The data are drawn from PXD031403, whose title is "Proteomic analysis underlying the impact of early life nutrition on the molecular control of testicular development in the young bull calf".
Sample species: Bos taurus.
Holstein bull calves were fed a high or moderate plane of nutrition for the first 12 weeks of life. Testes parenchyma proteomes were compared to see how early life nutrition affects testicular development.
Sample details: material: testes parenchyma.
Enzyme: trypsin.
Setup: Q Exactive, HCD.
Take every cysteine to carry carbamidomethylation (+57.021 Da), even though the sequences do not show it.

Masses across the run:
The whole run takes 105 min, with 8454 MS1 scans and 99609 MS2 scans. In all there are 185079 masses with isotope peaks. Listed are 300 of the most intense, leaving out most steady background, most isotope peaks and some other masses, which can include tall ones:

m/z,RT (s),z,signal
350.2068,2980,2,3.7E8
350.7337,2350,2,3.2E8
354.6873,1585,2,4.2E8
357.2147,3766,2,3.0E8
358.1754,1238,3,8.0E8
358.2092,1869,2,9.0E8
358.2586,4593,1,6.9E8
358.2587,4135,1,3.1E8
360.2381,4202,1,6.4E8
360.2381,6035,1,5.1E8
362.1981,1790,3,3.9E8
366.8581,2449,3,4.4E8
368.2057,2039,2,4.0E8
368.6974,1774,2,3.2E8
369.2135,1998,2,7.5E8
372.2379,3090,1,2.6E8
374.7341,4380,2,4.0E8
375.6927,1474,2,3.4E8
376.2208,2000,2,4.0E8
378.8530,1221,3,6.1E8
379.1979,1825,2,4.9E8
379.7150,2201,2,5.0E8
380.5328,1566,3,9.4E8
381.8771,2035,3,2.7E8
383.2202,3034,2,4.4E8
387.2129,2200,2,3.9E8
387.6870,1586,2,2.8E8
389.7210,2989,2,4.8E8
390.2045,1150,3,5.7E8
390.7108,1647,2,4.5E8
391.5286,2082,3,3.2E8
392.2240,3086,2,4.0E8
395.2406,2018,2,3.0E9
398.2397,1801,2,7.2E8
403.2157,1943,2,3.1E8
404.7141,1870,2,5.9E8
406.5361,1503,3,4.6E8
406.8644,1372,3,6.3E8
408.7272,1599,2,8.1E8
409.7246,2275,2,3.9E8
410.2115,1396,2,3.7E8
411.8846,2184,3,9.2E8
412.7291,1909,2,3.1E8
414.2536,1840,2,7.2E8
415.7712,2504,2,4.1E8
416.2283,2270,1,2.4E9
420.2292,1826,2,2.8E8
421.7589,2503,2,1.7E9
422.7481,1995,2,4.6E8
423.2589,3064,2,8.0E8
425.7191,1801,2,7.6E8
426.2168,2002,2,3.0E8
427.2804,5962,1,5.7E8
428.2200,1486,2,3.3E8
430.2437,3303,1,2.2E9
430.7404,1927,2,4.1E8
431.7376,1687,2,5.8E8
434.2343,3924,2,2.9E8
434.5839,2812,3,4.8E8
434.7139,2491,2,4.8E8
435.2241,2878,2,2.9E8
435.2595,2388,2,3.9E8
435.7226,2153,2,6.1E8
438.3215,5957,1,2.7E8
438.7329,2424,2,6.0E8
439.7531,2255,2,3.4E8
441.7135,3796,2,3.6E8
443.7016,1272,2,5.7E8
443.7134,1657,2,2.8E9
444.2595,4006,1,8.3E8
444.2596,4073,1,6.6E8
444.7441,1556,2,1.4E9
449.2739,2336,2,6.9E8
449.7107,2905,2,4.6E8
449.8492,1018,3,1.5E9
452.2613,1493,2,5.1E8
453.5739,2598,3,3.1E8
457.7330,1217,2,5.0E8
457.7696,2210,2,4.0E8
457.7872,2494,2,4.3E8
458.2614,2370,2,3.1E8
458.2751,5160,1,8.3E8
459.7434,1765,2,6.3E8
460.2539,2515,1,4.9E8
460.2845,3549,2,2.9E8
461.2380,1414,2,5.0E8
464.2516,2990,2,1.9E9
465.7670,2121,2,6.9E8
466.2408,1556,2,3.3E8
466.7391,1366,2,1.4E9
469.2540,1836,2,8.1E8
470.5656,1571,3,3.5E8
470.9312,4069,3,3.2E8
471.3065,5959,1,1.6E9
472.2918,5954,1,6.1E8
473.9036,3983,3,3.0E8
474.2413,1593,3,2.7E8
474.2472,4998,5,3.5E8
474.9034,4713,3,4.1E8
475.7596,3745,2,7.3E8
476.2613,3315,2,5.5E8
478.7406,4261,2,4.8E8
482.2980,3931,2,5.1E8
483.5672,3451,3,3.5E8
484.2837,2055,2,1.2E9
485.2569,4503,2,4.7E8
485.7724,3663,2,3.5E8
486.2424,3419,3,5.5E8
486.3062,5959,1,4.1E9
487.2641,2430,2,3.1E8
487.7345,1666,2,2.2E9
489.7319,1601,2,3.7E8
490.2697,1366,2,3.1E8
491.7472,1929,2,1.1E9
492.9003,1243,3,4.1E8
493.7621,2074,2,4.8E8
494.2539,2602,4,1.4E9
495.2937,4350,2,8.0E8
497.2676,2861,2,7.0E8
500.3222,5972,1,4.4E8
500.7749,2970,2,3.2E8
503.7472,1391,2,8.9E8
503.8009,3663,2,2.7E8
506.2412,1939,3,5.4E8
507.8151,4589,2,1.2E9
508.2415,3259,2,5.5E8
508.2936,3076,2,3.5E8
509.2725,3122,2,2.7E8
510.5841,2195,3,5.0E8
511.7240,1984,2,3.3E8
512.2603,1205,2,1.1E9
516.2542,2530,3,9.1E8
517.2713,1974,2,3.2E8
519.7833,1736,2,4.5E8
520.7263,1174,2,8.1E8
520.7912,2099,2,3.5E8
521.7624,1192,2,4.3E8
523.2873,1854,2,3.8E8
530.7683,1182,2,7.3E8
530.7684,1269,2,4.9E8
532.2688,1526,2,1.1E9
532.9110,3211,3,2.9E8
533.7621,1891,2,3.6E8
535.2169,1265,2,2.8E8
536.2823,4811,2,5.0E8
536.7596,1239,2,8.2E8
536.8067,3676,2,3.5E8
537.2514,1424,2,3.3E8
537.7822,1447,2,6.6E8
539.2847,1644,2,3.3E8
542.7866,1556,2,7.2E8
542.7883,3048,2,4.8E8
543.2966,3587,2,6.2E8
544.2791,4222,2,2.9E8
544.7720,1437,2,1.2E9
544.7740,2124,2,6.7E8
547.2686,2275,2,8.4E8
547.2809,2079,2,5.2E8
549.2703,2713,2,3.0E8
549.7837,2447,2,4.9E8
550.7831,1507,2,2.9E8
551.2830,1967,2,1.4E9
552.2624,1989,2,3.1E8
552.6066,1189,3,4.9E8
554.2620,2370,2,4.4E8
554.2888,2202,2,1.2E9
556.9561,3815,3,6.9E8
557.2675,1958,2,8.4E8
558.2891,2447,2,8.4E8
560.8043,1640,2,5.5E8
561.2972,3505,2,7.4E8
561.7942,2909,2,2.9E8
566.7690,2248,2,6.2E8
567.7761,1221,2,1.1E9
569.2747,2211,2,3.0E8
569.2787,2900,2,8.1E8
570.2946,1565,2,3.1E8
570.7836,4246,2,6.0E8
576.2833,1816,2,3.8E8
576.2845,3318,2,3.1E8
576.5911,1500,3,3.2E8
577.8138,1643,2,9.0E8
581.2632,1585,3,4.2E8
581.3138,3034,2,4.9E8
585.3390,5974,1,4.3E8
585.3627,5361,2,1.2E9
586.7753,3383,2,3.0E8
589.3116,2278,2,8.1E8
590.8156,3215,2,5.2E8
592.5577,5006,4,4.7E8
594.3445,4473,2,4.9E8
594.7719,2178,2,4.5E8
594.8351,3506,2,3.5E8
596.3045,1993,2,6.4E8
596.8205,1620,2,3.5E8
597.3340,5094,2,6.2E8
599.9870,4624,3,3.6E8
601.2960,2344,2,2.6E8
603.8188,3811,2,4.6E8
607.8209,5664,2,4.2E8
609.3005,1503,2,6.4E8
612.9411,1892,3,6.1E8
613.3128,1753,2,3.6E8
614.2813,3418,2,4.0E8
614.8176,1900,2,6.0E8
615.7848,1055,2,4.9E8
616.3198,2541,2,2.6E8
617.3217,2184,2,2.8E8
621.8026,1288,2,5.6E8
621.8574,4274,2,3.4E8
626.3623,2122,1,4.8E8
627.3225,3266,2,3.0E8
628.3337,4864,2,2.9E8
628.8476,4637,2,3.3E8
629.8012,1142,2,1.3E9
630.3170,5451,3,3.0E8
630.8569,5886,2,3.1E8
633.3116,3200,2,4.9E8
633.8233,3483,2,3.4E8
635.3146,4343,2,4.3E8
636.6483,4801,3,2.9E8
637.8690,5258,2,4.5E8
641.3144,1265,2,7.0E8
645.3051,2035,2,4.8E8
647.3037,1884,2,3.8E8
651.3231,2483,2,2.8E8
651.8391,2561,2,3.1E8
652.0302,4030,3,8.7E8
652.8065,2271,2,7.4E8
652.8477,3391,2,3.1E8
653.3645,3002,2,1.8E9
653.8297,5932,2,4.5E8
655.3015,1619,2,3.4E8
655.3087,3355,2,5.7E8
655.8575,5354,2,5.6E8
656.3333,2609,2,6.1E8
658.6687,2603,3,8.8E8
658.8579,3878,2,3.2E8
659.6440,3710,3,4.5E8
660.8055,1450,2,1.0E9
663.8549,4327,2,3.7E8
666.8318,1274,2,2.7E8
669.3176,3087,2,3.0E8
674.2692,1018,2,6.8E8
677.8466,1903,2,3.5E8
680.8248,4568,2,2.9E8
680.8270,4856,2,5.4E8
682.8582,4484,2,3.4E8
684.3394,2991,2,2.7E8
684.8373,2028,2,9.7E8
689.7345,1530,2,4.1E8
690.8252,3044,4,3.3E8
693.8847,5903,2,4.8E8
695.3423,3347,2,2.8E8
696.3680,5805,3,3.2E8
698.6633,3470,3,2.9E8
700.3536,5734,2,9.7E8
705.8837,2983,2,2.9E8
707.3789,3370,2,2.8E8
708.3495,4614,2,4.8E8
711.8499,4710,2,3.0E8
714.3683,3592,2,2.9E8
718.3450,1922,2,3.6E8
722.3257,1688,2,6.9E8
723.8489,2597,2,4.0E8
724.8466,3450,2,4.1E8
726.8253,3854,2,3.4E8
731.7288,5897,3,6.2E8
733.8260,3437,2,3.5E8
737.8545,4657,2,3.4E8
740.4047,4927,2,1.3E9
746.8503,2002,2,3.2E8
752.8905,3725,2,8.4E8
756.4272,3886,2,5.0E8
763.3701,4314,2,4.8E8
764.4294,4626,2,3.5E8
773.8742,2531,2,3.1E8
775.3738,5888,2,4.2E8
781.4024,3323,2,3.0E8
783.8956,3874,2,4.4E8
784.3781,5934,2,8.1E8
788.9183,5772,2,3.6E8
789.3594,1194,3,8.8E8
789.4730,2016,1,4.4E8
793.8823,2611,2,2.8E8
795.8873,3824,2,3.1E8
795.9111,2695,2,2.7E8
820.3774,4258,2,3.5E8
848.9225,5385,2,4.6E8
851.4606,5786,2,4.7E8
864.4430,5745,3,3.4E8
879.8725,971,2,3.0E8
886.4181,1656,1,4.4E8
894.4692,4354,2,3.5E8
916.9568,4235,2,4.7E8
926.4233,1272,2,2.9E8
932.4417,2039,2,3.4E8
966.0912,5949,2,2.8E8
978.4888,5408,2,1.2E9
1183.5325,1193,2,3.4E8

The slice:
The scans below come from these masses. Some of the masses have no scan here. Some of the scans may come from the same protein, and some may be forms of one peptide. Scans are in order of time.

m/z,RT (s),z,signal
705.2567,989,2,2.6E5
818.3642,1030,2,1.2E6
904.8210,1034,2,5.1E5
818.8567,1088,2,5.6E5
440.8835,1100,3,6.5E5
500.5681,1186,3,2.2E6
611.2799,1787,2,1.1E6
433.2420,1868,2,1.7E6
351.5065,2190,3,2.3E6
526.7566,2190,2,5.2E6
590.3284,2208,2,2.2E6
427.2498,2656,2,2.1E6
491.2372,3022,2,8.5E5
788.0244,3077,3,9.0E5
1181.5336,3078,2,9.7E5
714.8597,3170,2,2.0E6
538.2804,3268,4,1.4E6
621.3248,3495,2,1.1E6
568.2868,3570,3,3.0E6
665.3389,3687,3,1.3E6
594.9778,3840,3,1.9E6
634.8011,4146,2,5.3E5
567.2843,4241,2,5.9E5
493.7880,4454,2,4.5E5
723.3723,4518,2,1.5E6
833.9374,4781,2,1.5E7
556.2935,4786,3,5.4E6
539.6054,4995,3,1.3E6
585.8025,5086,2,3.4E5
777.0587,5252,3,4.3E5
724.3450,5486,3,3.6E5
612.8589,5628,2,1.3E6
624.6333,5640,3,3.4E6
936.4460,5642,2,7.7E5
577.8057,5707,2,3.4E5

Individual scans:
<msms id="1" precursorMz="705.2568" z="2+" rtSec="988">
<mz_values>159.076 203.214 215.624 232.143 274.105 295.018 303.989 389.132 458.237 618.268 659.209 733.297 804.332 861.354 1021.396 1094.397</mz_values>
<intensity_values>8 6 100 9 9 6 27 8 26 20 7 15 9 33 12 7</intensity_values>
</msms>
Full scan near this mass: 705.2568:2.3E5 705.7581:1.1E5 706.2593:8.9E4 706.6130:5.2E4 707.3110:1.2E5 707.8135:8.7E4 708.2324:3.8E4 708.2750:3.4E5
Sequence: TGDDCGADCPEGR [0.99]
From: Multiple EGF like domains 6 (MEGF6, E1BGE0)
Matched peaks: b(2) (159.08) | y(2) (232.14) | b(3) (274.11) | b(4) (389.13) | y(4) (458.24) | y(5) (618.27) | b(7)-H2O (659.21) | y(6) (733.30) | y(7) (804.33) | y(8) (861.35) | y(9) (1021.40)

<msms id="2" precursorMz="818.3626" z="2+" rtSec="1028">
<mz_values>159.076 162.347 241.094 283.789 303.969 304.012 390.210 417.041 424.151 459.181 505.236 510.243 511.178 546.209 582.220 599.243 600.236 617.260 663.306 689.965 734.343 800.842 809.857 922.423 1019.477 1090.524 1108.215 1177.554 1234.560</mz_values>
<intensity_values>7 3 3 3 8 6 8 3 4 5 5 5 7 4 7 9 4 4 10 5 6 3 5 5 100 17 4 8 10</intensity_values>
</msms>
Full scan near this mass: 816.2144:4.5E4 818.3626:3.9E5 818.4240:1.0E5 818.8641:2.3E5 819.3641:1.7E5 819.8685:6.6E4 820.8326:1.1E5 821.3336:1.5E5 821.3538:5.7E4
Sequence: SAENGSAPSTASADQSR [0.99]
From: E3 ubiquitin-protein ligase RNF126 (RNF126, Q0II22)
Matched peaks: b(2) (159.08) | y(3) (390.21) | b(5) (459.18) | y(4) (505.24) | y(10) 2+ (510.24) | b(6) (546.21) | b(7)-H2O (599.24) | b(7)-NH3 (600.24) | b(7) (617.26) | y(6) (663.31) | y(7) (734.34) | prec-NH3 2+ (809.86) | y(9) (922.42) | y(10) (1019.48) | y(11) (1090.52) | y(12) (1177.55) | y(13) (1234.56)

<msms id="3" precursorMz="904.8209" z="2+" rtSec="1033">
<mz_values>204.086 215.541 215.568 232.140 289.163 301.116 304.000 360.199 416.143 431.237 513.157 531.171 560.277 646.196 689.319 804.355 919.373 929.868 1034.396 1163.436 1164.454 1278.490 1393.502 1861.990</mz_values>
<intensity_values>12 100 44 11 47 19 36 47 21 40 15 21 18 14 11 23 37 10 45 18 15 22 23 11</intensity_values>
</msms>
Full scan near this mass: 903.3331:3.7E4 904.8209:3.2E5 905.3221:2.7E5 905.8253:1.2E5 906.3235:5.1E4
Sequence: AGGDDDDEDDDEEAAGGR [0.99]
From: Zinc finger protein 787 (ZNF787, E1BGX5)
Matched peaks: y(2) (232.14) | y(3) (289.16) | b(4) (301.12) | y(4) (360.20) | b(5) (416.14) | y(5) (431.24) | b(6)-H2O (513.16) | b(6) (531.17) | y(6) (560.28) | b(7) (646.20) | y(7) (689.32) | y(8) (804.36) | y(9) (919.37) | y(10) (1034.40) | y(11) (1163.44) | y(12) (1278.49) | y(13) (1393.50)

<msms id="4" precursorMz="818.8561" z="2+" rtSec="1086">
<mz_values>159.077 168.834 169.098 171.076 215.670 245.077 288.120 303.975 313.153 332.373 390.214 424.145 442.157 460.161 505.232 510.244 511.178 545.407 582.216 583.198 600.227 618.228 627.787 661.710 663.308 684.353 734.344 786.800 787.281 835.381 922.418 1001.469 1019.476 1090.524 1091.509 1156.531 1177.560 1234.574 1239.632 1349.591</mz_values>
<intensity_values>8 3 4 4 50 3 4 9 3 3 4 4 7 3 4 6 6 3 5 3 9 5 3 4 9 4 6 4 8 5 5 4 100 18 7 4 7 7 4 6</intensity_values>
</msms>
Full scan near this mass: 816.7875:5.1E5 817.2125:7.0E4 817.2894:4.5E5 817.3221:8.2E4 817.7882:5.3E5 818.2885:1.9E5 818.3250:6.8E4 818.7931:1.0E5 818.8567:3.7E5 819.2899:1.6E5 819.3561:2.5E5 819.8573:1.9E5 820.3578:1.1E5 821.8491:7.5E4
Relative to scan 2, the neutral mass is about 0.99 Da heavier. The peaks in common include that scan's y(6), y(7), y(9), y(10), y(10) 2+, y(11), y(12) and y(13). Shifted by that mass: that scan's b(5) to 460.16.
Sequence: SAEN(deam)GSAPSTASADQSR [0.99]
From: E3 ubiquitin-protein ligase RNF126 (RNF126, Q0II22)
Matched peaks: b(2) (159.08) | AP internal (169.10) | EN(deam) internal (245.08) | b(3) (288.12) | GSAP internal (313.15) | y(3) (390.21) | b(5)-H2O (442.16) | b(5) (460.16) | y(4) (505.23) | y(10) 2+ (510.24) | b(7)-H2O (600.23) | b(7) (618.23) | y(6) (663.31) | y(7) (734.34) | y(8) (835.38) | y(9) (922.42) | y(10)-H2O (1001.47) | y(10) (1019.48) | y(11) (1090.52) | y(12) (1177.56) | y(13) (1234.57) | y(14) (1349.59)

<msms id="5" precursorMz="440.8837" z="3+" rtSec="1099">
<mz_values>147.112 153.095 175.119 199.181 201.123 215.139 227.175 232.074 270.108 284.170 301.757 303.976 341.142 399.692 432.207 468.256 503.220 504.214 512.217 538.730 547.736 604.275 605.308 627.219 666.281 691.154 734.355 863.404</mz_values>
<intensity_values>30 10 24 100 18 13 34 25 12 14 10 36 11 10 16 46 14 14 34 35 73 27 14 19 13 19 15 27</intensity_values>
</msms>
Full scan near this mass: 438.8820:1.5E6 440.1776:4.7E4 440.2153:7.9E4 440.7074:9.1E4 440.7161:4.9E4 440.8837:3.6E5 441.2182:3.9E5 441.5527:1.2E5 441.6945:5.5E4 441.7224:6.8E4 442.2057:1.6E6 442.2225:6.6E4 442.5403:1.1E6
Sequence: LLACEEHPSHK [0.99]
From: BAG family molecular chaperone regulator 5 (BAG5, Q2TA08)
Matched peaks: y(1) (147.11) | a(2) (199.18) | b(2) (227.18) | AC internal (232.07) | y(2) (284.17) | y(7) 2+ (432.21) | y(4) (468.26) | y(8) 2+ (512.22) | y(9)-H2O 2+ (538.73) | y(9) 2+ (547.74) | y(10) 2+ (604.28) | y(5) (605.31) | y(6) (734.36) | y(7) (863.40)

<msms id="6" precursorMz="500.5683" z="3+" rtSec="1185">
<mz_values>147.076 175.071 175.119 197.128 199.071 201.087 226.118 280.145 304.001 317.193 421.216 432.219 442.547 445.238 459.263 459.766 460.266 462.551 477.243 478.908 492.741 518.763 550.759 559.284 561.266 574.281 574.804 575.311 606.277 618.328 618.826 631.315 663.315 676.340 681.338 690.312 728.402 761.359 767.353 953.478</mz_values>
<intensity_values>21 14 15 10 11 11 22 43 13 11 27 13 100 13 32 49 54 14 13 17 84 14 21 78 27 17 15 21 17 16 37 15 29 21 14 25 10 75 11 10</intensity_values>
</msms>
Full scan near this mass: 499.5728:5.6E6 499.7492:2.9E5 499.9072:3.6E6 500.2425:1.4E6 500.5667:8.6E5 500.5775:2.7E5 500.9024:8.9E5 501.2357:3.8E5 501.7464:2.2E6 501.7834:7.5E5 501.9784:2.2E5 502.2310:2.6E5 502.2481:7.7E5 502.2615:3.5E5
Sequence: SSPQM(ox)GSLHPESAR [0.90]
From: Zinc finger protein 75D (LOC100851913, A0A3Q1NKX0)
Matched peaks: a(2) (147.08) | b(2) (175.07) | y(1) (175.12) | y(5) 2+ (280.15) | y(12) 3+ (442.55) | y(9) 2+ (477.24) | y(10)-CH4SO 2+ (518.76) | y(10) 2+ (550.76) | y(5) (559.28) | y(11)-NH3 2+ (606.28) | y(12)-CH4SO 2+ (631.32) | y(12) 2+ (663.32) | y(9) (953.48)

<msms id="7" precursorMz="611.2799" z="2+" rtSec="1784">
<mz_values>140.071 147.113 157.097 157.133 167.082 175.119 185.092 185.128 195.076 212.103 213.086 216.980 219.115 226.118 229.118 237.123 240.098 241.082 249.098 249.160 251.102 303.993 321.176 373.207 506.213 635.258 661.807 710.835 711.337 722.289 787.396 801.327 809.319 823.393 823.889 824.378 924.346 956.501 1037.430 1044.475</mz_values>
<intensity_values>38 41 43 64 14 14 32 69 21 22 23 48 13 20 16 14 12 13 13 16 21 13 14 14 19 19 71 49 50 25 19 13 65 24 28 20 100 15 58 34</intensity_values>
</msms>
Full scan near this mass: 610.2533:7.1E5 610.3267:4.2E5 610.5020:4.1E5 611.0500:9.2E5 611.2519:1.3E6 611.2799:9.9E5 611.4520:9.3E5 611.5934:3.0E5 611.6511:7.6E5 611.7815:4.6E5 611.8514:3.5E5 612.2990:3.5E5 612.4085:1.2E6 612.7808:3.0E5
Sequence: ALLDSSENCGR [0.99]
From: Regulation of nuclear pre-mRNA domain-containing protein 2 (RPRD2, E1BK49)
Matched peaks: a(2) (157.13) | y(1) (175.12) | b(2) (185.13) | y(4) (506.21) | y(5) (635.26) | y(6) (722.29) | y(7) (809.32) | y(8) (924.35) | y(9) (1037.43)

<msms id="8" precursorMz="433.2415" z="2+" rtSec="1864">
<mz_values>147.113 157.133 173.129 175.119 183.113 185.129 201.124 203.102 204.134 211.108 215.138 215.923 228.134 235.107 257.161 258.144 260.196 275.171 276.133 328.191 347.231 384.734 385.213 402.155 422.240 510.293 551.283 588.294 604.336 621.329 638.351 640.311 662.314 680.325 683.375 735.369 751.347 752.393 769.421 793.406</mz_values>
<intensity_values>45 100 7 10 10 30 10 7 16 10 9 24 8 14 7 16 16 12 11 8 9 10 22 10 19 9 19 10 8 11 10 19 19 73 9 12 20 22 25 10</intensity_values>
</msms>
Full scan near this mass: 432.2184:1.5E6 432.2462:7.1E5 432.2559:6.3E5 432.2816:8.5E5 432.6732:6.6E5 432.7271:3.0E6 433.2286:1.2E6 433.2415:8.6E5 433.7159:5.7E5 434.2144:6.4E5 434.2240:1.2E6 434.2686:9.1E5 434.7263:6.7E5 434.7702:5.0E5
Sequence: LNQYSLK [0.99]
From: TBC1 domain family member 8 (TBC1D8, F1N7K9)
Matched peaks: y(1) (147.11) | b(2)-NH3 (211.11) | b(2) (228.13) | y(2) (260.20) | y(3) (347.23) | y(4) (510.29) | y(5)-NH3 (621.33) | y(5) (638.35) | y(6)-NH3 (735.37) | y(6) (752.39)

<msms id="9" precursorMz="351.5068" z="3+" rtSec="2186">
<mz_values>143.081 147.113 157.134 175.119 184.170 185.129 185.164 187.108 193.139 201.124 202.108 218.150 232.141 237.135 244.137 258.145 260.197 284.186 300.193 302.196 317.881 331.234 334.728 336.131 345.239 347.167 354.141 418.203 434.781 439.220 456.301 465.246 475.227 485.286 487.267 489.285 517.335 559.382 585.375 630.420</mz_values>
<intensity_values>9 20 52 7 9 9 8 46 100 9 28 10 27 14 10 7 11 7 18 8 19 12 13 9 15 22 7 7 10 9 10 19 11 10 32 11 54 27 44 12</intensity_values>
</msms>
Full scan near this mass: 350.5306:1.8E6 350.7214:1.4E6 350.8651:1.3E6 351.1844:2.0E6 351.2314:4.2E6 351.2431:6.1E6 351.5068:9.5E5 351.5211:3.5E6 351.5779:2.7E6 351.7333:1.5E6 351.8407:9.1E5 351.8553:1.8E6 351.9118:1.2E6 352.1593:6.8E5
Sequence: DHTFLYEK [0.90]
From: Chromosome 14 open reading frame 1 ortholog (ERG28, Q3T018)
Matched peaks: y(1) (147.11) | y(2)-H2O (258.15) | b(3)-H2O (336.13) | b(3) (354.14) | y(3) (439.22)
Probable co-eluting peptide: VHIDIGADGR/3 at m/z 351.52, with y(1) (175.12) | y(2) (232.14) | b(2) (237.14) | y(3) (347.17) | y(4) (418.20) | b(4) (465.25) | y(5) (475.23)

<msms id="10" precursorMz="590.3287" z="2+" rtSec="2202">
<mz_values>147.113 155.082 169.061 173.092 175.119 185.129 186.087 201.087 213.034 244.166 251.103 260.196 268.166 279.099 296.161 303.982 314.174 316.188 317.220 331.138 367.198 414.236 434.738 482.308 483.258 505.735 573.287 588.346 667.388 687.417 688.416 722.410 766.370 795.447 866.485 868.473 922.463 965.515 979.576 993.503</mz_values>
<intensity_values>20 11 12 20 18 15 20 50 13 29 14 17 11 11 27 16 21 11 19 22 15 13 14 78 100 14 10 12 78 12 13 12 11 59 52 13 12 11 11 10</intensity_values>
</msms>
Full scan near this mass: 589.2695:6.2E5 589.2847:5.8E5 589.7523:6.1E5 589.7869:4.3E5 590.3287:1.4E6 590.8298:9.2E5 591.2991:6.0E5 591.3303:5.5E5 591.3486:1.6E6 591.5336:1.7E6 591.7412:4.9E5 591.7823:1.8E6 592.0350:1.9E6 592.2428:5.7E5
Sequence: EALAQGQPPLR [0.99]
From: Multiple EGF like domains 6 (MEGF6, E1BGE0)
Matched peaks: a(2) (173.09) | y(1) (175.12) | AL internal (185.13) | QG internal (186.09) | b(2) (201.09) | b(3)-H2O (296.16) | b(3) (314.17) | b(4)-H2O (367.20) | y(4) (482.31) | y(6) (667.39) | y(7) (795.45) | y(8) (866.49) | y(9) (979.58)

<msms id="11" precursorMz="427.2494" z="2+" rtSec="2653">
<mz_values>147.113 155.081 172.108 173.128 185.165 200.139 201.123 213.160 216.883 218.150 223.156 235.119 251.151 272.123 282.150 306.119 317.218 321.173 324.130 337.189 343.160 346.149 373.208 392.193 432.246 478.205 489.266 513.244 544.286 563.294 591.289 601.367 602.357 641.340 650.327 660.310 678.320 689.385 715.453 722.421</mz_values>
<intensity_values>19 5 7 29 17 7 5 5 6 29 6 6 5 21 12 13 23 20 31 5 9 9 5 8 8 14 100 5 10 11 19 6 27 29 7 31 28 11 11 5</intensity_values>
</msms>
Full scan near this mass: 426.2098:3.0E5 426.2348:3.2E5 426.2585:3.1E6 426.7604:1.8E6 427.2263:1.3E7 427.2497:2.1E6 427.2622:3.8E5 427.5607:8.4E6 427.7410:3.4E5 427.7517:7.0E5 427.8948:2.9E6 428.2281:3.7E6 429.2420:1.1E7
Sequence: none found
Several fragments fit a peptide of similar m/z: GEHPGLSIGDVAK/3 at m/z 427.23, with y(1) (147.11) | y(2) (218.15) | y(3) (317.22) | b(3) (324.13) | y(4) (432.25) | b(5) (478.21) | y(5) (489.27) | b(6) (591.29) | b(7) (678.32) | y(7) (689.39)

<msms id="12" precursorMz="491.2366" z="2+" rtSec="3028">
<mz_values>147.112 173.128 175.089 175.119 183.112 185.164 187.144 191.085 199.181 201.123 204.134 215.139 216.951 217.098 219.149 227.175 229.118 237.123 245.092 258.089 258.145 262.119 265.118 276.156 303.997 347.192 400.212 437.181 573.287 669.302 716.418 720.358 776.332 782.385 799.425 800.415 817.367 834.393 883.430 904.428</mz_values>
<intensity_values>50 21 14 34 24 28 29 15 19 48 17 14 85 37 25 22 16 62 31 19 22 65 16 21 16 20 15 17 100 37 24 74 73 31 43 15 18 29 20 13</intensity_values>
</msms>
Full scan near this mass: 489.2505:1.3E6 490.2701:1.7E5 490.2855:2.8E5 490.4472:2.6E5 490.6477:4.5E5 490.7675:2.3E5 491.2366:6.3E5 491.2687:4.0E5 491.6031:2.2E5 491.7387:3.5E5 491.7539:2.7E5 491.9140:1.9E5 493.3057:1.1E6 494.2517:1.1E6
Sequence: FNFPEAEK [0.99]
From: TBC1 domain family member 8 (TBC1D8, F1N7K9)
Matched peaks: y(1) (147.11) | b(2)-NH3 (245.09) | y(2)-H2O (258.15) | b(2) (262.12) | y(2) (276.16) | y(3) (347.19) | y(5) (573.29) | y(6) (720.36) | y(7) (834.39)

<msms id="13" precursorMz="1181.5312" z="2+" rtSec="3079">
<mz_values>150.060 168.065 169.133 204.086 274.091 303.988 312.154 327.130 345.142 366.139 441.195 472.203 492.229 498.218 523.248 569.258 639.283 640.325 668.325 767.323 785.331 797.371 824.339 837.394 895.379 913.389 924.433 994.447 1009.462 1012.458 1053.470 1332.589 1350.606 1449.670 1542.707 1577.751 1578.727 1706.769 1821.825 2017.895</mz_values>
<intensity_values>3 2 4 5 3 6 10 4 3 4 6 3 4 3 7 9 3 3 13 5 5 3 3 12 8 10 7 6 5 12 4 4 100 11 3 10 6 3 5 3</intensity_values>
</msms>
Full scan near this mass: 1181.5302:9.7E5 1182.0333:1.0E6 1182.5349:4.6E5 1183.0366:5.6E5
Sequence: ESQPVDEGAVPAEESPTFSEEK [0.90]
From: Zinc finger protein 75D (LOC100851913, A0A3Q1NKX0)
Matched peaks: PVD internal (312.15) | b(3)-H2O (327.13) | b(3) (345.14) | PVDE internal (441.20) | y(4) (492.23) | PVDEG internal (498.22) | b(5)-H2O (523.25) | PVDEGA internal (569.26) | b(7)-H2O (767.32) | b(7) (785.33) | b(8)-H2O (824.34) | y(7) (837.39) | b(9)-H2O (895.38) | b(9) (913.39) | y(8) (924.43) | b(10)-H2O (994.45) | y(19) 2+ (1009.46) | b(10) (1012.46) | y(9) (1053.47) | y(12)-H2O (1332.59) | y(12) (1350.61) | y(13) (1449.67) | y(15) (1577.75) | y(16) (1706.77) | y(17) (1821.83) | y(19) (2017.90)

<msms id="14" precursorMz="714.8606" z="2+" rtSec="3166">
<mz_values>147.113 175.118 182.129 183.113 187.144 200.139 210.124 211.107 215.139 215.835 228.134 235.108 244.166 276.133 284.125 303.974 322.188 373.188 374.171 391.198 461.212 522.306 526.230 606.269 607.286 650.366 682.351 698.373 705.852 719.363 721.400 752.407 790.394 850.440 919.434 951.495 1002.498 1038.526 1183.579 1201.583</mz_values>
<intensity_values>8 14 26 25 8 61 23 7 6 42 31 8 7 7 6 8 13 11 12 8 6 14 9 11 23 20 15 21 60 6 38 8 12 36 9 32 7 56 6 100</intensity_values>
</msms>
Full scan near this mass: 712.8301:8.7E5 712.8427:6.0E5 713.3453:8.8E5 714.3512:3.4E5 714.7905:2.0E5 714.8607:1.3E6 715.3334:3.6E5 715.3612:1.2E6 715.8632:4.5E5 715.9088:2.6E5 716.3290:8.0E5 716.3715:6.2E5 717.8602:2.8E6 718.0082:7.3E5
Sequence: QVYSTEAQTVFR [0.99]
From: Multiple EGF like domains 6 (MEGF6, E1BGE0)
Matched peaks: y(1) (175.12) | a(2) (200.14) | b(2)-H2O (210.12) | b(2)-NH3 (211.11) | b(2) (228.13) | y(2) (322.19) | b(3)-H2O (373.19) | b(3)-NH3 (374.17) | b(3) (391.20) | b(4)-NH3 (461.21) | y(4) (522.31) | y(5) (650.37) | prec-H2O 2+ (705.85) | y(6) (721.40) | y(7) (850.44) | y(8) (951.50) | y(9) (1038.53) | y(10)-H2O (1183.58) | y(10) (1201.58)

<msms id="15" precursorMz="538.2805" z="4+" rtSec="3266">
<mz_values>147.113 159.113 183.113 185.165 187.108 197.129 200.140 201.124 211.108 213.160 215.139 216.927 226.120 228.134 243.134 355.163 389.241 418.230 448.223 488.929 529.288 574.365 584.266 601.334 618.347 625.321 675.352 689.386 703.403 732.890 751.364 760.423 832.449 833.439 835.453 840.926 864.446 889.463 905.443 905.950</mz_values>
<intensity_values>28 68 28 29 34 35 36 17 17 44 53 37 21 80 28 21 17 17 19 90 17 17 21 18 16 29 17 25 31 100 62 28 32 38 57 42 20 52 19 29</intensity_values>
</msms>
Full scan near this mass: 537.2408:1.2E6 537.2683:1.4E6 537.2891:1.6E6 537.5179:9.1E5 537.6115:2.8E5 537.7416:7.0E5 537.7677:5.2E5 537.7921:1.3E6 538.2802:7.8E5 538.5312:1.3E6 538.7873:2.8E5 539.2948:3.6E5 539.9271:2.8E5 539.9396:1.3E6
Sequence: INLESEPQEFKPIGAAHNR [0.90]
From: PDZ and LIM domain protein 3 (PDLIM3, Q3SYZ8)
Matched peaks: a(2) (200.14) | b(2)-NH3 (211.11) | b(2) (228.13) | EPQ internal (355.16) | y(8) 2+ (418.23) | y(13) 3+ (488.93) | y(6) (625.32) | y(12)-H2O 2+ (675.35) | y(13) 2+ (732.89) | y(8) (835.45) | y(15) 2+ (840.93) | y(16) 2+ (905.44) | y(16) 2+ isotope (905.95)
Probable co-eluting peptide: SVEAAAELSAK/2 at m/z 538.29, with y(1) (147.11) | b(2) (187.11) | y(6) (618.35) | y(7) (689.39) | y(8) (760.42) | y(9) (889.46)

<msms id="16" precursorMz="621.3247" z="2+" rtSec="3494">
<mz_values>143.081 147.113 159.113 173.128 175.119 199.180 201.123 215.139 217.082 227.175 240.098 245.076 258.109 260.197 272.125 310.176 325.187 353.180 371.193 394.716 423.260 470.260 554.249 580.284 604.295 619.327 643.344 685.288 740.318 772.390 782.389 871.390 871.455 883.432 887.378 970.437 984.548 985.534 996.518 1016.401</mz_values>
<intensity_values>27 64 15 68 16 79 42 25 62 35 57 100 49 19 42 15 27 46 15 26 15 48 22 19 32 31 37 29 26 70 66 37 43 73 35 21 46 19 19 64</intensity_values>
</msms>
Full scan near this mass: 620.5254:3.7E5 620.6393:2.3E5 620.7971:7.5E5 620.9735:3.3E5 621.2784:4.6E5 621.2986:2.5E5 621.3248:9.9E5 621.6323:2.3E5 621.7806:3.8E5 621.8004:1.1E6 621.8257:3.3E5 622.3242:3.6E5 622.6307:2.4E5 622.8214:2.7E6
Sequence: EQIVEGYYLK [0.99]
From: Ras GTPase-activating protein 1 (RASA1, P09851)
Matched peaks: y(1) (147.11) | b(2)-H2O (240.10) | b(2) (258.11) | y(2) (260.20) | b(3)-H2O (353.18) | b(3) (371.19) | y(3) (423.26) | b(4) (470.26) | y(5) (643.34) | y(6) (772.39) | y(7) (871.46) | y(8) (984.55)

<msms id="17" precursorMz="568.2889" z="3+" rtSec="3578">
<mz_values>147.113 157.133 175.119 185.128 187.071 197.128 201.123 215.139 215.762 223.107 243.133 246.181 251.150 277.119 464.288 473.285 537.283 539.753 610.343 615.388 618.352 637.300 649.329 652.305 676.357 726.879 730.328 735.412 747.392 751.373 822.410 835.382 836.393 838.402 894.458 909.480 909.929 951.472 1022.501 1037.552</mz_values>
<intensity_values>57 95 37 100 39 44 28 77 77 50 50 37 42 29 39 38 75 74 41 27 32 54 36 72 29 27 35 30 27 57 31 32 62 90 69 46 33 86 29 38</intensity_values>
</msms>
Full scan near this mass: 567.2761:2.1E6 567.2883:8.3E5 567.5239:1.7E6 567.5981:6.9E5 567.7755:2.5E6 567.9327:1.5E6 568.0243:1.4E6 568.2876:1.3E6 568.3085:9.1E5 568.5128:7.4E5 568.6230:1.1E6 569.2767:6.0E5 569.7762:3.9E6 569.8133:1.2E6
Sequence: YSTSNIQDALHGQLR [0.99]
From: PDZ and LIM domain protein 3 (PDLIM3, Q3SYZ8)
Matched peaks: y(1) (175.12) | a(2) (223.11) | y(4) (473.29) | y(5) (610.34) | y(12) 2+ (676.36) | y(13) 2+ (726.88) | y(8) (909.48) | y(9) (1037.55)

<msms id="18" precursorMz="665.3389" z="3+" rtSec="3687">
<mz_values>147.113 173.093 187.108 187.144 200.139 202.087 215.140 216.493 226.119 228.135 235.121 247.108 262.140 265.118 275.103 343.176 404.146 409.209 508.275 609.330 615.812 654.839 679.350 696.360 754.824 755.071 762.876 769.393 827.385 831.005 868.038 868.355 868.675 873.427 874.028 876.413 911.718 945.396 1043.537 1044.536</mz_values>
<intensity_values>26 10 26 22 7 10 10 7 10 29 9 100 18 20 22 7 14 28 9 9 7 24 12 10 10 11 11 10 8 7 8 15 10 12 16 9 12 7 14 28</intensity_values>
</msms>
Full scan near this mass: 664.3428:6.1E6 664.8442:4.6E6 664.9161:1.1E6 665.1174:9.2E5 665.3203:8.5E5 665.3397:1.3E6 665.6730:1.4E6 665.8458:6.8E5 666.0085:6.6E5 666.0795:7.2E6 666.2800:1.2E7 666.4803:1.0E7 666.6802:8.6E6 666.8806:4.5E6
Against scan 15, this peptide measures about 156.10 Da lighter. Shared peaks include that scan's b(2). Moved by the same mass, divided by the ion's charge: scan 15's y(8) to 679.35 (y(7) here), y(13) 2+ to 654.84 (y(12) 2+ here), y(15) 2+ to 762.88 (y(14) 2+ here).
Sequence: INLESEPQEFKPIGAAHN [0.90]
From: PDZ and LIM domain protein 3 (PDLIM3, Q3SYZ8)
Matched peaks: a(2) (200.14) | b(2) (228.14) | y(12) 2+ (654.84) | y(7) (679.35) | y(14) 2+ (762.88)

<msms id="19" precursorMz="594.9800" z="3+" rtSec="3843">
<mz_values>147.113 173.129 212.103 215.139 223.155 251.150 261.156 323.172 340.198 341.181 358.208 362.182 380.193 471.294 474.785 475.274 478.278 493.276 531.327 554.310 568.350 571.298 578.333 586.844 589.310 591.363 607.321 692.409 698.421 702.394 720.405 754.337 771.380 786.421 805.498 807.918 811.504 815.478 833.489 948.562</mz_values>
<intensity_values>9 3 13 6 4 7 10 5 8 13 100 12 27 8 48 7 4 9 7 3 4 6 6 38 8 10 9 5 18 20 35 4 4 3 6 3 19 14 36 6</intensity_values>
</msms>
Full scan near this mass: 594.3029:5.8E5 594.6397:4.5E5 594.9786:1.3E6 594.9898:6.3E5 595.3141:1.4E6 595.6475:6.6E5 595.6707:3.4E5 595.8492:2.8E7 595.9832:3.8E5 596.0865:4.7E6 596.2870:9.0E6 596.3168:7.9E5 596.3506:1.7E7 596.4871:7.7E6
Sequence: APACLYPHVEVLQGTK [0.60]
From: Zinc finger protein 75D (LOC100851913, A0A3Q1NKX0), if the peptide is right
Matched peaks: y(1) (147.11) | y(10) 2+ (554.31) | y(15) 3+ (571.30) | prec-NH3 3+ (589.31) | y(14) 2+ (807.92)

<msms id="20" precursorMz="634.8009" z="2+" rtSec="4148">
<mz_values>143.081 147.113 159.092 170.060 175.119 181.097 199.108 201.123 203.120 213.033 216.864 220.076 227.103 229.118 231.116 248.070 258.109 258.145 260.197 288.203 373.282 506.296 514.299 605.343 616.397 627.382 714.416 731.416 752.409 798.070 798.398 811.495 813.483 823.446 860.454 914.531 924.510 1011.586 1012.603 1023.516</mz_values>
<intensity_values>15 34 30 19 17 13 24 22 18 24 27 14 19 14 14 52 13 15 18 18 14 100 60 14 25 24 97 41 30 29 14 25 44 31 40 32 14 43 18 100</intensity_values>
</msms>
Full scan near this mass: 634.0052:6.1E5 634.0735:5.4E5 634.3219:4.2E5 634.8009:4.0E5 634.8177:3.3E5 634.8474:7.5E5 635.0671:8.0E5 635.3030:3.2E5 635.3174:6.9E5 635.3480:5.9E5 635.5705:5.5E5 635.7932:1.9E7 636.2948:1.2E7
Sequence: DDSQAFMVLSR [0.90]
From: TBC1 domain family member 8 (TBC1D8, F1N7K9)
Matched peaks: y(1) (175.12) | y(5) (605.34) | y(6) (752.41) | y(7) (823.45)

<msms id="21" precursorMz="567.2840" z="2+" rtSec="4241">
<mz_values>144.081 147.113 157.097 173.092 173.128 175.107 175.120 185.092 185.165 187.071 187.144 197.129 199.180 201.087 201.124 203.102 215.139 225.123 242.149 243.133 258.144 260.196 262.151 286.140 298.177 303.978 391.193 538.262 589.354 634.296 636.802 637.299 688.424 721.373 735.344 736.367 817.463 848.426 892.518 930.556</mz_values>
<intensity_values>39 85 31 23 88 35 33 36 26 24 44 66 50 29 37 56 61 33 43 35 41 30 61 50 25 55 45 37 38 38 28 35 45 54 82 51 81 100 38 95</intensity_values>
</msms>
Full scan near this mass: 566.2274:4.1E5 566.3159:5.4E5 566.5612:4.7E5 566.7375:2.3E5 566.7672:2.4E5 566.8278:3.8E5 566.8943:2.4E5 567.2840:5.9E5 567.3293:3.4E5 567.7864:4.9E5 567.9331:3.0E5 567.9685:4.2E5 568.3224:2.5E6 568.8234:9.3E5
Sequence: DGILTEWSGR [0.90]
From: Family with sequence similarity 91 member A1 (FAM91A1, A0AAA9TVP9)
Matched peaks: y(1) (175.12) | a(3) (258.14) | b(3) (286.14) | y(5) (634.30) | y(6) (735.34) | y(7) (848.43)

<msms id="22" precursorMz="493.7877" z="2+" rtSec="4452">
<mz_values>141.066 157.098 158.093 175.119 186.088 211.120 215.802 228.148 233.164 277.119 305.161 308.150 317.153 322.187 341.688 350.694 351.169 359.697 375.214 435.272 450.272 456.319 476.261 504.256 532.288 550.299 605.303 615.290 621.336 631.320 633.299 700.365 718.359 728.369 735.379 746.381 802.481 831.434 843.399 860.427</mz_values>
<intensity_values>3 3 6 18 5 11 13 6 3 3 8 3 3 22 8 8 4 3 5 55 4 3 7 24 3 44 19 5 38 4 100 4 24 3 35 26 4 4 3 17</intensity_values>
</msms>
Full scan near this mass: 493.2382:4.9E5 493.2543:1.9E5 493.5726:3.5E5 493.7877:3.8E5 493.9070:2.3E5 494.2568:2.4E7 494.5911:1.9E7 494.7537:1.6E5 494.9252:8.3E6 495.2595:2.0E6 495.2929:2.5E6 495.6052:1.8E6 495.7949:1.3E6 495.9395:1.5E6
Sequence: SPGAFAPLVK [0.55]
From: Decorin (DCN, P21793), if the peptide is right
Matched peaks: a(2) (157.10) | y(9) 2+ (450.27) | y(4) (456.32) | y(8) (802.48)

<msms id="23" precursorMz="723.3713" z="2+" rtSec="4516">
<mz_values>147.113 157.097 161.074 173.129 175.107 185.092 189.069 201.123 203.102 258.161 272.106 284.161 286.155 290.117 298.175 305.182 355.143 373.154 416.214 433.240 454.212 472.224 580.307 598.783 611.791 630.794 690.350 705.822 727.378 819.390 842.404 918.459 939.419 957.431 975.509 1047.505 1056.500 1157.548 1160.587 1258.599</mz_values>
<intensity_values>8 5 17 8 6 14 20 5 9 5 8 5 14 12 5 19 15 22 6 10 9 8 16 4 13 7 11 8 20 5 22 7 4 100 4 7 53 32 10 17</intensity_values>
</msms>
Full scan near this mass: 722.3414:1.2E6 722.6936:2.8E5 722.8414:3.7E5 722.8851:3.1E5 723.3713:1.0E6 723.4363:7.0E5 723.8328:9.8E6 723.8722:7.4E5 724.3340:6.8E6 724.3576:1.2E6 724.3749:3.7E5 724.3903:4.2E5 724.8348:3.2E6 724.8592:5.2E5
Sequence: VWLEVEPEGM(ox)LK [0.90]
From: Cell surface glycoprotein MUC18 (MCAM, E1BHQ9)
Matched peaks: y(1) (147.11) | a(2) (258.16) | b(2) (286.16) | y(6) (690.35) | y(7) (819.39) | y(8) (918.46) | y(9) (1047.51) | y(10) (1160.59)

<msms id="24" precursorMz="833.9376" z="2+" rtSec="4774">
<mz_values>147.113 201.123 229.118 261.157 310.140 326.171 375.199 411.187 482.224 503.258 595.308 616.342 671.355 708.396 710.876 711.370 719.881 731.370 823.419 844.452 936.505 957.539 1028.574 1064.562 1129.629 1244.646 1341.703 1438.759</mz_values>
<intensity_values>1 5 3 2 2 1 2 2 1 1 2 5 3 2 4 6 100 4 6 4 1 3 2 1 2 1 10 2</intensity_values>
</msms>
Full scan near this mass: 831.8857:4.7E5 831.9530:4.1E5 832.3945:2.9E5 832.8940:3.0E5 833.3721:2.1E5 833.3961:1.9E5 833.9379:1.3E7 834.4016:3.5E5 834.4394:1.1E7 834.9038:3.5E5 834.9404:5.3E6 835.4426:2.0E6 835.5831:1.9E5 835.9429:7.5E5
Sequence: DLPPDTALLDLQNNK [0.99]
From: Decorin (DCN, P21793)
Matched peaks: y(1) (147.11) | a(2) (201.12) | b(2) (229.12) | y(2) (261.16) | PPD internal (310.14) | b(3) (326.17) | y(3) (375.20) | PPDT internal (411.19) | PPDTA internal (482.22) | y(4) (503.26) | PPDTAL internal (595.31) | y(5) (616.34) | y(12) 2+ (671.36) | y(13)-H2O 2+ (710.88) | y(13)-NH3 2+ (711.37) | y(13) 2+ (719.88) | y(6) (731.37) | b(8) (823.42) | y(7) (844.45) | b(9) (936.51) | y(8) (957.54) | y(9) (1028.57) | y(10) (1129.63) | y(11) (1244.65) | y(12) (1341.70) | y(13) (1438.76)

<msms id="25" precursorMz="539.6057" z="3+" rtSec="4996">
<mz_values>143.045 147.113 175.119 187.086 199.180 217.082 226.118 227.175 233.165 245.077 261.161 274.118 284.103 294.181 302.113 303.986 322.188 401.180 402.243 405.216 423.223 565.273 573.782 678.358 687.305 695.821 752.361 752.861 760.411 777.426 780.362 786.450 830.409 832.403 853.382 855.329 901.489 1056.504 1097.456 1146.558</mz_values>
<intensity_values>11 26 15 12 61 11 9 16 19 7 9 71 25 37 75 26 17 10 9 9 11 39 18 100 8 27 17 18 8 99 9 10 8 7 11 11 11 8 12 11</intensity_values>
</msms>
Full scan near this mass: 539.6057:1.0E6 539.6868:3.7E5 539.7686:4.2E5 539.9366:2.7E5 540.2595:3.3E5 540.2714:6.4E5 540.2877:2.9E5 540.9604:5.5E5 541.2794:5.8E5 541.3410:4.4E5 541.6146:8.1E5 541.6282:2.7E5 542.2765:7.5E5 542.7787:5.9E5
Sequence: LLDENMDHLIEFK [0.99]
From: TBC1 domain family member 8 (TBC1D8, F1N7K9)
Matched peaks: y(1) (147.11) | a(2) (199.18) | b(2) (227.18) | y(2) (294.18) | y(3)-H2O (405.22) | y(3) (423.22) | y(9)-NH3 2+ (565.27) | y(9) 2+ (573.78) | y(11)-NH3 2+ (687.31) | y(11) 2+ (695.82) | y(12) 2+ (752.36) | y(12) 2+ isotope (752.86) | y(6) (786.45) | y(9) (1146.56)

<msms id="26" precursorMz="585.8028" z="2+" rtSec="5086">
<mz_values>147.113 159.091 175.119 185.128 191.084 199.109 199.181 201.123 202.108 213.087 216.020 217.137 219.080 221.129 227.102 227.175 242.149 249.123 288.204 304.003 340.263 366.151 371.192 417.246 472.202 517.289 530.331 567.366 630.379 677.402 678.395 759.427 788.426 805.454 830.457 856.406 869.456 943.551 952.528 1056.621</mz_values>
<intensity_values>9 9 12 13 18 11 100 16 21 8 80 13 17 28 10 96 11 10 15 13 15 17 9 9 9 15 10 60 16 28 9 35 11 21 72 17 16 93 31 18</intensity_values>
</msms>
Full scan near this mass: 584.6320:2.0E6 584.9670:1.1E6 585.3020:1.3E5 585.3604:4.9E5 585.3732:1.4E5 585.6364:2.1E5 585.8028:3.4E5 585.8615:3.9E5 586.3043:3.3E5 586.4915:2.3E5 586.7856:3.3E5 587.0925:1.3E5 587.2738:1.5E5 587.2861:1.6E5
Sequence: M(ox)AFQFIELR [0.99]
From: TBC1 domain family member 8 (TBC1D8, F1N7K9)
Matched peaks: y(1) (175.12) | a(2) (191.08) | b(2) (219.08) | y(2) (288.20) | b(3) (366.15) | y(3) (417.25) | y(4) (530.33) | y(5) (677.40) | y(6)-NH3 (788.43) | y(6) (805.45) | y(7) (952.53)

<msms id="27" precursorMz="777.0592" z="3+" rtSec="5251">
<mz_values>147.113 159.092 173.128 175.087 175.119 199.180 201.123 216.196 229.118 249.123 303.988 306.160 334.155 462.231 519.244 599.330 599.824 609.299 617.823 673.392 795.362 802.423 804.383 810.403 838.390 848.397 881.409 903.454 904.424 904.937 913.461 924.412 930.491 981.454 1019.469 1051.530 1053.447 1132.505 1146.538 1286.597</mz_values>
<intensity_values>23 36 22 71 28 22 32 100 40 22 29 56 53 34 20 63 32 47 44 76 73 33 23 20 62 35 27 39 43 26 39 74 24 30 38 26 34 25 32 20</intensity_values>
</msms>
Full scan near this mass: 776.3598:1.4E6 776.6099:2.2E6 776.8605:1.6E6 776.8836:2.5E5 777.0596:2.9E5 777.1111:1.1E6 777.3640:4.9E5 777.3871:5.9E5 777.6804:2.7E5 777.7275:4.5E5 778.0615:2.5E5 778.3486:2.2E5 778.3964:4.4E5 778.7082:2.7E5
Sequence: LLDNEGFDLDPGLQEPSQITK [0.90]
From: TBC1 domain family member 8 (TBC1D8, F1N7K9)
Matched peaks: y(1) (147.11) | a(2) (199.18) | y(11) 2+ (599.33) | y(6) (673.39) | y(7) (802.42) | y(8)-NH3 (913.46) | y(8) (930.49) | b(10) (1132.51) | b(12) (1286.60)
Probable co-eluting peptide: AFVHWYVGEGMEEGEFSEAR/3 at m/z 777.34, with y(1) (175.12) | y(4) (462.23) | y(5) (609.30) | y(7) (795.36) | b(6) (804.38) | b(7) (903.45) | y(8) (924.41) | y(9) (1053.45) | b(10) (1146.54)

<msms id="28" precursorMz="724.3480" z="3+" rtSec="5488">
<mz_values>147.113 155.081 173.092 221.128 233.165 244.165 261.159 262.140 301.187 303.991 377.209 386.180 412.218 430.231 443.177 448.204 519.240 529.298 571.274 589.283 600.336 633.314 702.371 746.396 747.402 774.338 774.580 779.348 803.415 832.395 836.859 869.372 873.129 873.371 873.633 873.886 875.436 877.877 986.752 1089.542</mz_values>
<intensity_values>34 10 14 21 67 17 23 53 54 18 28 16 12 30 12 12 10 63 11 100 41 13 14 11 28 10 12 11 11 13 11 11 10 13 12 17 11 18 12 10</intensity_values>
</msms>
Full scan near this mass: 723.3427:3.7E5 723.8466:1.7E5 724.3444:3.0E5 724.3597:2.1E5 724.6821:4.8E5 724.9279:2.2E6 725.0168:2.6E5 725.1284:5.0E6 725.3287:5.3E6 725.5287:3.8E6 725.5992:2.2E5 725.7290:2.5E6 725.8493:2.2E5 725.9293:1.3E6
Sequence: DNHSYISFYNALLHEGYK [0.45]
From: Apoptotic protease-activating factor 1 (APAF1, A0A3Q1LZZ2), if the peptide is right
Matched peaks: y(1) (147.11) | y(7) 2+ (430.23) | y(6) (746.40)

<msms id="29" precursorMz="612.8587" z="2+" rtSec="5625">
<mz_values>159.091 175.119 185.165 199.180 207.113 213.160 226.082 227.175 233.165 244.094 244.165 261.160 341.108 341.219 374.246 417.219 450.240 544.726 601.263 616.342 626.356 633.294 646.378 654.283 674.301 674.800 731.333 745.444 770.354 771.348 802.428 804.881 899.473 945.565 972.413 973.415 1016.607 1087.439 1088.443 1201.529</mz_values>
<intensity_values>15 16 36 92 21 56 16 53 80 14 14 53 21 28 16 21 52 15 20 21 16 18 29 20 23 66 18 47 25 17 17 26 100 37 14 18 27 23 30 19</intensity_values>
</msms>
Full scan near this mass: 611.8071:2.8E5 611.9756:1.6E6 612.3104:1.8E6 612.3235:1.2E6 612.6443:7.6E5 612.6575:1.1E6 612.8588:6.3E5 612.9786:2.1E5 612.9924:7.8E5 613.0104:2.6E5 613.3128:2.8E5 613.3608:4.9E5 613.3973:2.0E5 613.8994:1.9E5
Sequence: LVIPWVDVQR [0.99]
From: TBC1 domain family member 8 (TBC1D8, F1N7K9)
Matched peaks: Imm-W (159.09) | y(1) (175.12) | a(2) (185.17) | b(2) (213.16) | y(7) 2+ (450.24) | y(5) (616.34) | y(6) (802.43) | y(7) (899.47)
Probable co-eluting peptide: ILFIFIDSDHTDNQR/3 at m/z 611.97, with b(2) (227.18) | b(3) (374.25) | y(3) (417.22) | y(5) (633.29) | y(6) (770.35) | y(8) (972.41) | y(9) (1087.44)

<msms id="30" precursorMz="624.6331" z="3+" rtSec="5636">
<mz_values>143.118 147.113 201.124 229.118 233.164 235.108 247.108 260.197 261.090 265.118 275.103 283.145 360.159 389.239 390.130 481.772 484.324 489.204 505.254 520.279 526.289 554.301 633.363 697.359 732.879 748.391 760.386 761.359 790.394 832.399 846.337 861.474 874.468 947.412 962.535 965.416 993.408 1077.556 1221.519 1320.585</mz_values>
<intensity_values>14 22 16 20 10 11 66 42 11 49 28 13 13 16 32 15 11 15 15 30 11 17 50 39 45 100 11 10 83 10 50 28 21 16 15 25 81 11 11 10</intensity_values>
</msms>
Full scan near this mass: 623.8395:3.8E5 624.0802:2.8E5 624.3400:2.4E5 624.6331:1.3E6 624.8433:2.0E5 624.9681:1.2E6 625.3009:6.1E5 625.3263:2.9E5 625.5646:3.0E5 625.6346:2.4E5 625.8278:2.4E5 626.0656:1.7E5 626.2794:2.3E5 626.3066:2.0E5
Sequence: EYDAGRDGFIDLMELK [0.99]
From: EF-hand domain-containing protein D2 (EFHD2, A5D7A0)
Matched peaks: y(1) (147.11) | ID-CO internal (201.12) | ID internal (229.12) | y(2) (260.20) | ME internal (261.09) | a(2) (265.12) | b(2)-H2O (275.10) | DLM internal (360.16) | y(3) (389.24) | b(3)-H2O (390.13) | DLME internal (489.20) | y(4) (520.28) | y(5) (633.36) | y(12) 2+ (697.36) | y(13) 2+ (732.88) | y(6) (748.39) | y(14) 2+ (790.39) | b(8)-H2O (846.34) | y(7) (861.47) | b(9)-H2O (993.41) | b(11)-H2O (1221.52)

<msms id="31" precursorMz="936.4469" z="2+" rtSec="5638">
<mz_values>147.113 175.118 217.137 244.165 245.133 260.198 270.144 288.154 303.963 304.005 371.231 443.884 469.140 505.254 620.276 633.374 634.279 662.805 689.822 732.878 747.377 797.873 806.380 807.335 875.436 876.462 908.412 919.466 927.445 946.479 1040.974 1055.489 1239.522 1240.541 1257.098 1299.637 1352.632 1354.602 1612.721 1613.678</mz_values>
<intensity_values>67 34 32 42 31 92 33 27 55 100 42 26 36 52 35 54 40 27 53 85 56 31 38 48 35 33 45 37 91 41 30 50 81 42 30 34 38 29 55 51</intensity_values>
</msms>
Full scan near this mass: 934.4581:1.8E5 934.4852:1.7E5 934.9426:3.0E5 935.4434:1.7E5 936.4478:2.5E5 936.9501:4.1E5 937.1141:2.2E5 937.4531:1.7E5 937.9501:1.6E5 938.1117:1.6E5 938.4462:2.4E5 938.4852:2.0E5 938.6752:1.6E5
The same neutral mass as scan 30, at another charge and at about the same time. Recurring here: scan 30's y(1), y(2), y(5) and y(13) 2+.
Sequence: EYDAGRDGFIDLMELK [0.90]
From: EF-hand domain-containing protein D2 (EFHD2, A5D7A0)
Matched peaks: y(1) (147.11) | y(2) (260.20) | y(3)-H2O (371.23) | b(11) 2+ (620.28) | y(5) (633.37) | y(13) 2+ (732.88) | b(7) (807.34) | prec-H2O 2+ (927.45) | b(11) (1239.52) | b(12) (1352.63) | b(14) (1612.72)

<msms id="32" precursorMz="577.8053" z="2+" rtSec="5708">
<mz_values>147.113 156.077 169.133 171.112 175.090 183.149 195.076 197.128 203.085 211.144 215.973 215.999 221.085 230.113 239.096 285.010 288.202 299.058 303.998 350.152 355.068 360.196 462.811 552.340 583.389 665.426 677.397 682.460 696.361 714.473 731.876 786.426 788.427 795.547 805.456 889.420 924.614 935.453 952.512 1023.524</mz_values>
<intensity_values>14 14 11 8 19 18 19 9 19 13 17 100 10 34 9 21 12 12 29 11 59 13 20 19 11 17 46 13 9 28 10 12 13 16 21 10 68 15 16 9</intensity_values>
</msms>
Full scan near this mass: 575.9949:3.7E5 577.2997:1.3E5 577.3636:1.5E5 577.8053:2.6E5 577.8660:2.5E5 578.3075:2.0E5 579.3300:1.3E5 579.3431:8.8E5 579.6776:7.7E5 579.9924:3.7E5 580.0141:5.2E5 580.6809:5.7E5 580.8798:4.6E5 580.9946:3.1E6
Compared with scan 26, the neutral mass is about 16.00 Da lighter. Recurring here: that scan's y(2), y(5) and y(6). Shifted by that mass: that scan's b(2) to 203.09, b(3) to 350.15.
Sequence: MAFQFIELR [0.99]
From: TBC1 domain family member 8 (TBC1D8, F1N7K9)
Matched peaks: a(2) (175.09) | b(2) (203.09) | y(2) (288.20) | b(3) (350.15) | y(5) (677.40) | y(6)-NH3 (788.43) | y(6) (805.46)

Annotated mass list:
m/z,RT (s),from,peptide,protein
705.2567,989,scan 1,TGDDCGADCPEGR,MEGF6
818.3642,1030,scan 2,SAENGSAPSTASADQSR,RNF126
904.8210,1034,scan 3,AGGDDDDEDDDEEAAGGR,ZNF787
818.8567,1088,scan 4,SAEN(deam)GSAPSTASADQSR,RNF126
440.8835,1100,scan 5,LLACEEHPSHK,BAG5
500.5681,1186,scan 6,SSPQM(ox)GSLHPESAR,Zinc finger protein 75D (A0A3Q1NKX0)
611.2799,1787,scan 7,ALLDSSENCGR,RPRD2
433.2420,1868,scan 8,LNQYSLK,TBC1D8
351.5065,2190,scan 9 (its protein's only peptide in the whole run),DHTFLYEK,ERG28 (rests on one peptide)
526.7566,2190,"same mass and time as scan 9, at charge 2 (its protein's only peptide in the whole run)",DHTFLYEK,ERG28 (rests on one peptide)
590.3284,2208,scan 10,EALAQGQPPLR,MEGF6
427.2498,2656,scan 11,not assigned,-
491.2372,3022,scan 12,FNFPEAEK,TBC1D8
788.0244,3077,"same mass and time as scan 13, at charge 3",ESQPVDEGAVPAEESPTFSEEK,Zinc finger protein 75D (A0A3Q1NKX0)
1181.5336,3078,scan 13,ESQPVDEGAVPAEESPTFSEEK,Zinc finger protein 75D (A0A3Q1NKX0)
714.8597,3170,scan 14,QVYSTEAQTVFR,MEGF6
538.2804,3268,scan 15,INLESEPQEFKPIGAAHNR,PDLIM3
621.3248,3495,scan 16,EQIVEGYYLK,RASA1
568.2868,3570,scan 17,YSTSNIQDALHGQLR,PDLIM3
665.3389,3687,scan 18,INLESEPQEFKPIGAAHN,PDLIM3
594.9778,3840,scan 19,APACLYPHVEVLQGTK (uncertain),"Zinc finger protein 75D (A0A3Q1NKX0), if the peptide is right"
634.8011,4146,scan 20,DDSQAFMVLSR,TBC1D8
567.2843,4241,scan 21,DGILTEWSGR,FAM91A1
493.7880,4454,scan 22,SPGAFAPLVK (uncertain),"DCN, if the peptide is right"
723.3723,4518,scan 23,VWLEVEPEGM(ox)LK,MCAM
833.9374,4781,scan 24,DLPPDTALLDLQNNK,DCN
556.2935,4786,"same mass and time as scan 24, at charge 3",DLPPDTALLDLQNNK,DCN
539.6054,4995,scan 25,LLDENMDHLIEFK,TBC1D8
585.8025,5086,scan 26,M(ox)AFQFIELR,TBC1D8
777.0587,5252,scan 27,LLDNEGFDLDPGLQEPSQITK,TBC1D8
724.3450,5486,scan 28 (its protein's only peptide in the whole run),DNHSYISFYNALLHEGYK (only a guess),"APAF1, if the peptide is right (rests on one peptide)"
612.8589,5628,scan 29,LVIPWVDVQR,TBC1D8
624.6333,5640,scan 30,EYDAGRDGFIDLMELK,EFHD2
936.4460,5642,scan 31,EYDAGRDGFIDLMELK,EFHD2
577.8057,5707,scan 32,MAFQFIELR,TBC1D8

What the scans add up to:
- Scans 1, 10 and 14: 3 peptides of Multiple EGF like domains 6 (MEGF6, E1BGE0). These scans cover residues 170-181, 878-890 and 1695-1705 of its 1721 residues.
- Scans 6 and 13: 2 peptides of Zinc finger protein 75D (LOC100851913, A0A3Q1NKX0). These scans cover residues 48-61 and 205-226 of its 350 residues. Scan 19 may belong here too.
- Scans 8, 12, 20, 25, 26, 27, 29 and 32: 7 peptides of TBC1 domain family member 8 (TBC1D8, F1N7K9). These scans cover residues 166-173, 213-222, 270-290, 385-393, 728-738, 899-911 and 1134-1140 of its 1157 residues.
- Scans 15, 17 and 18: 3 peptides of PDZ and LIM domain protein 3 (PDLIM3, Q3SYZ8). These scans cover residues 103-121 and 150-164 of its 316 residues.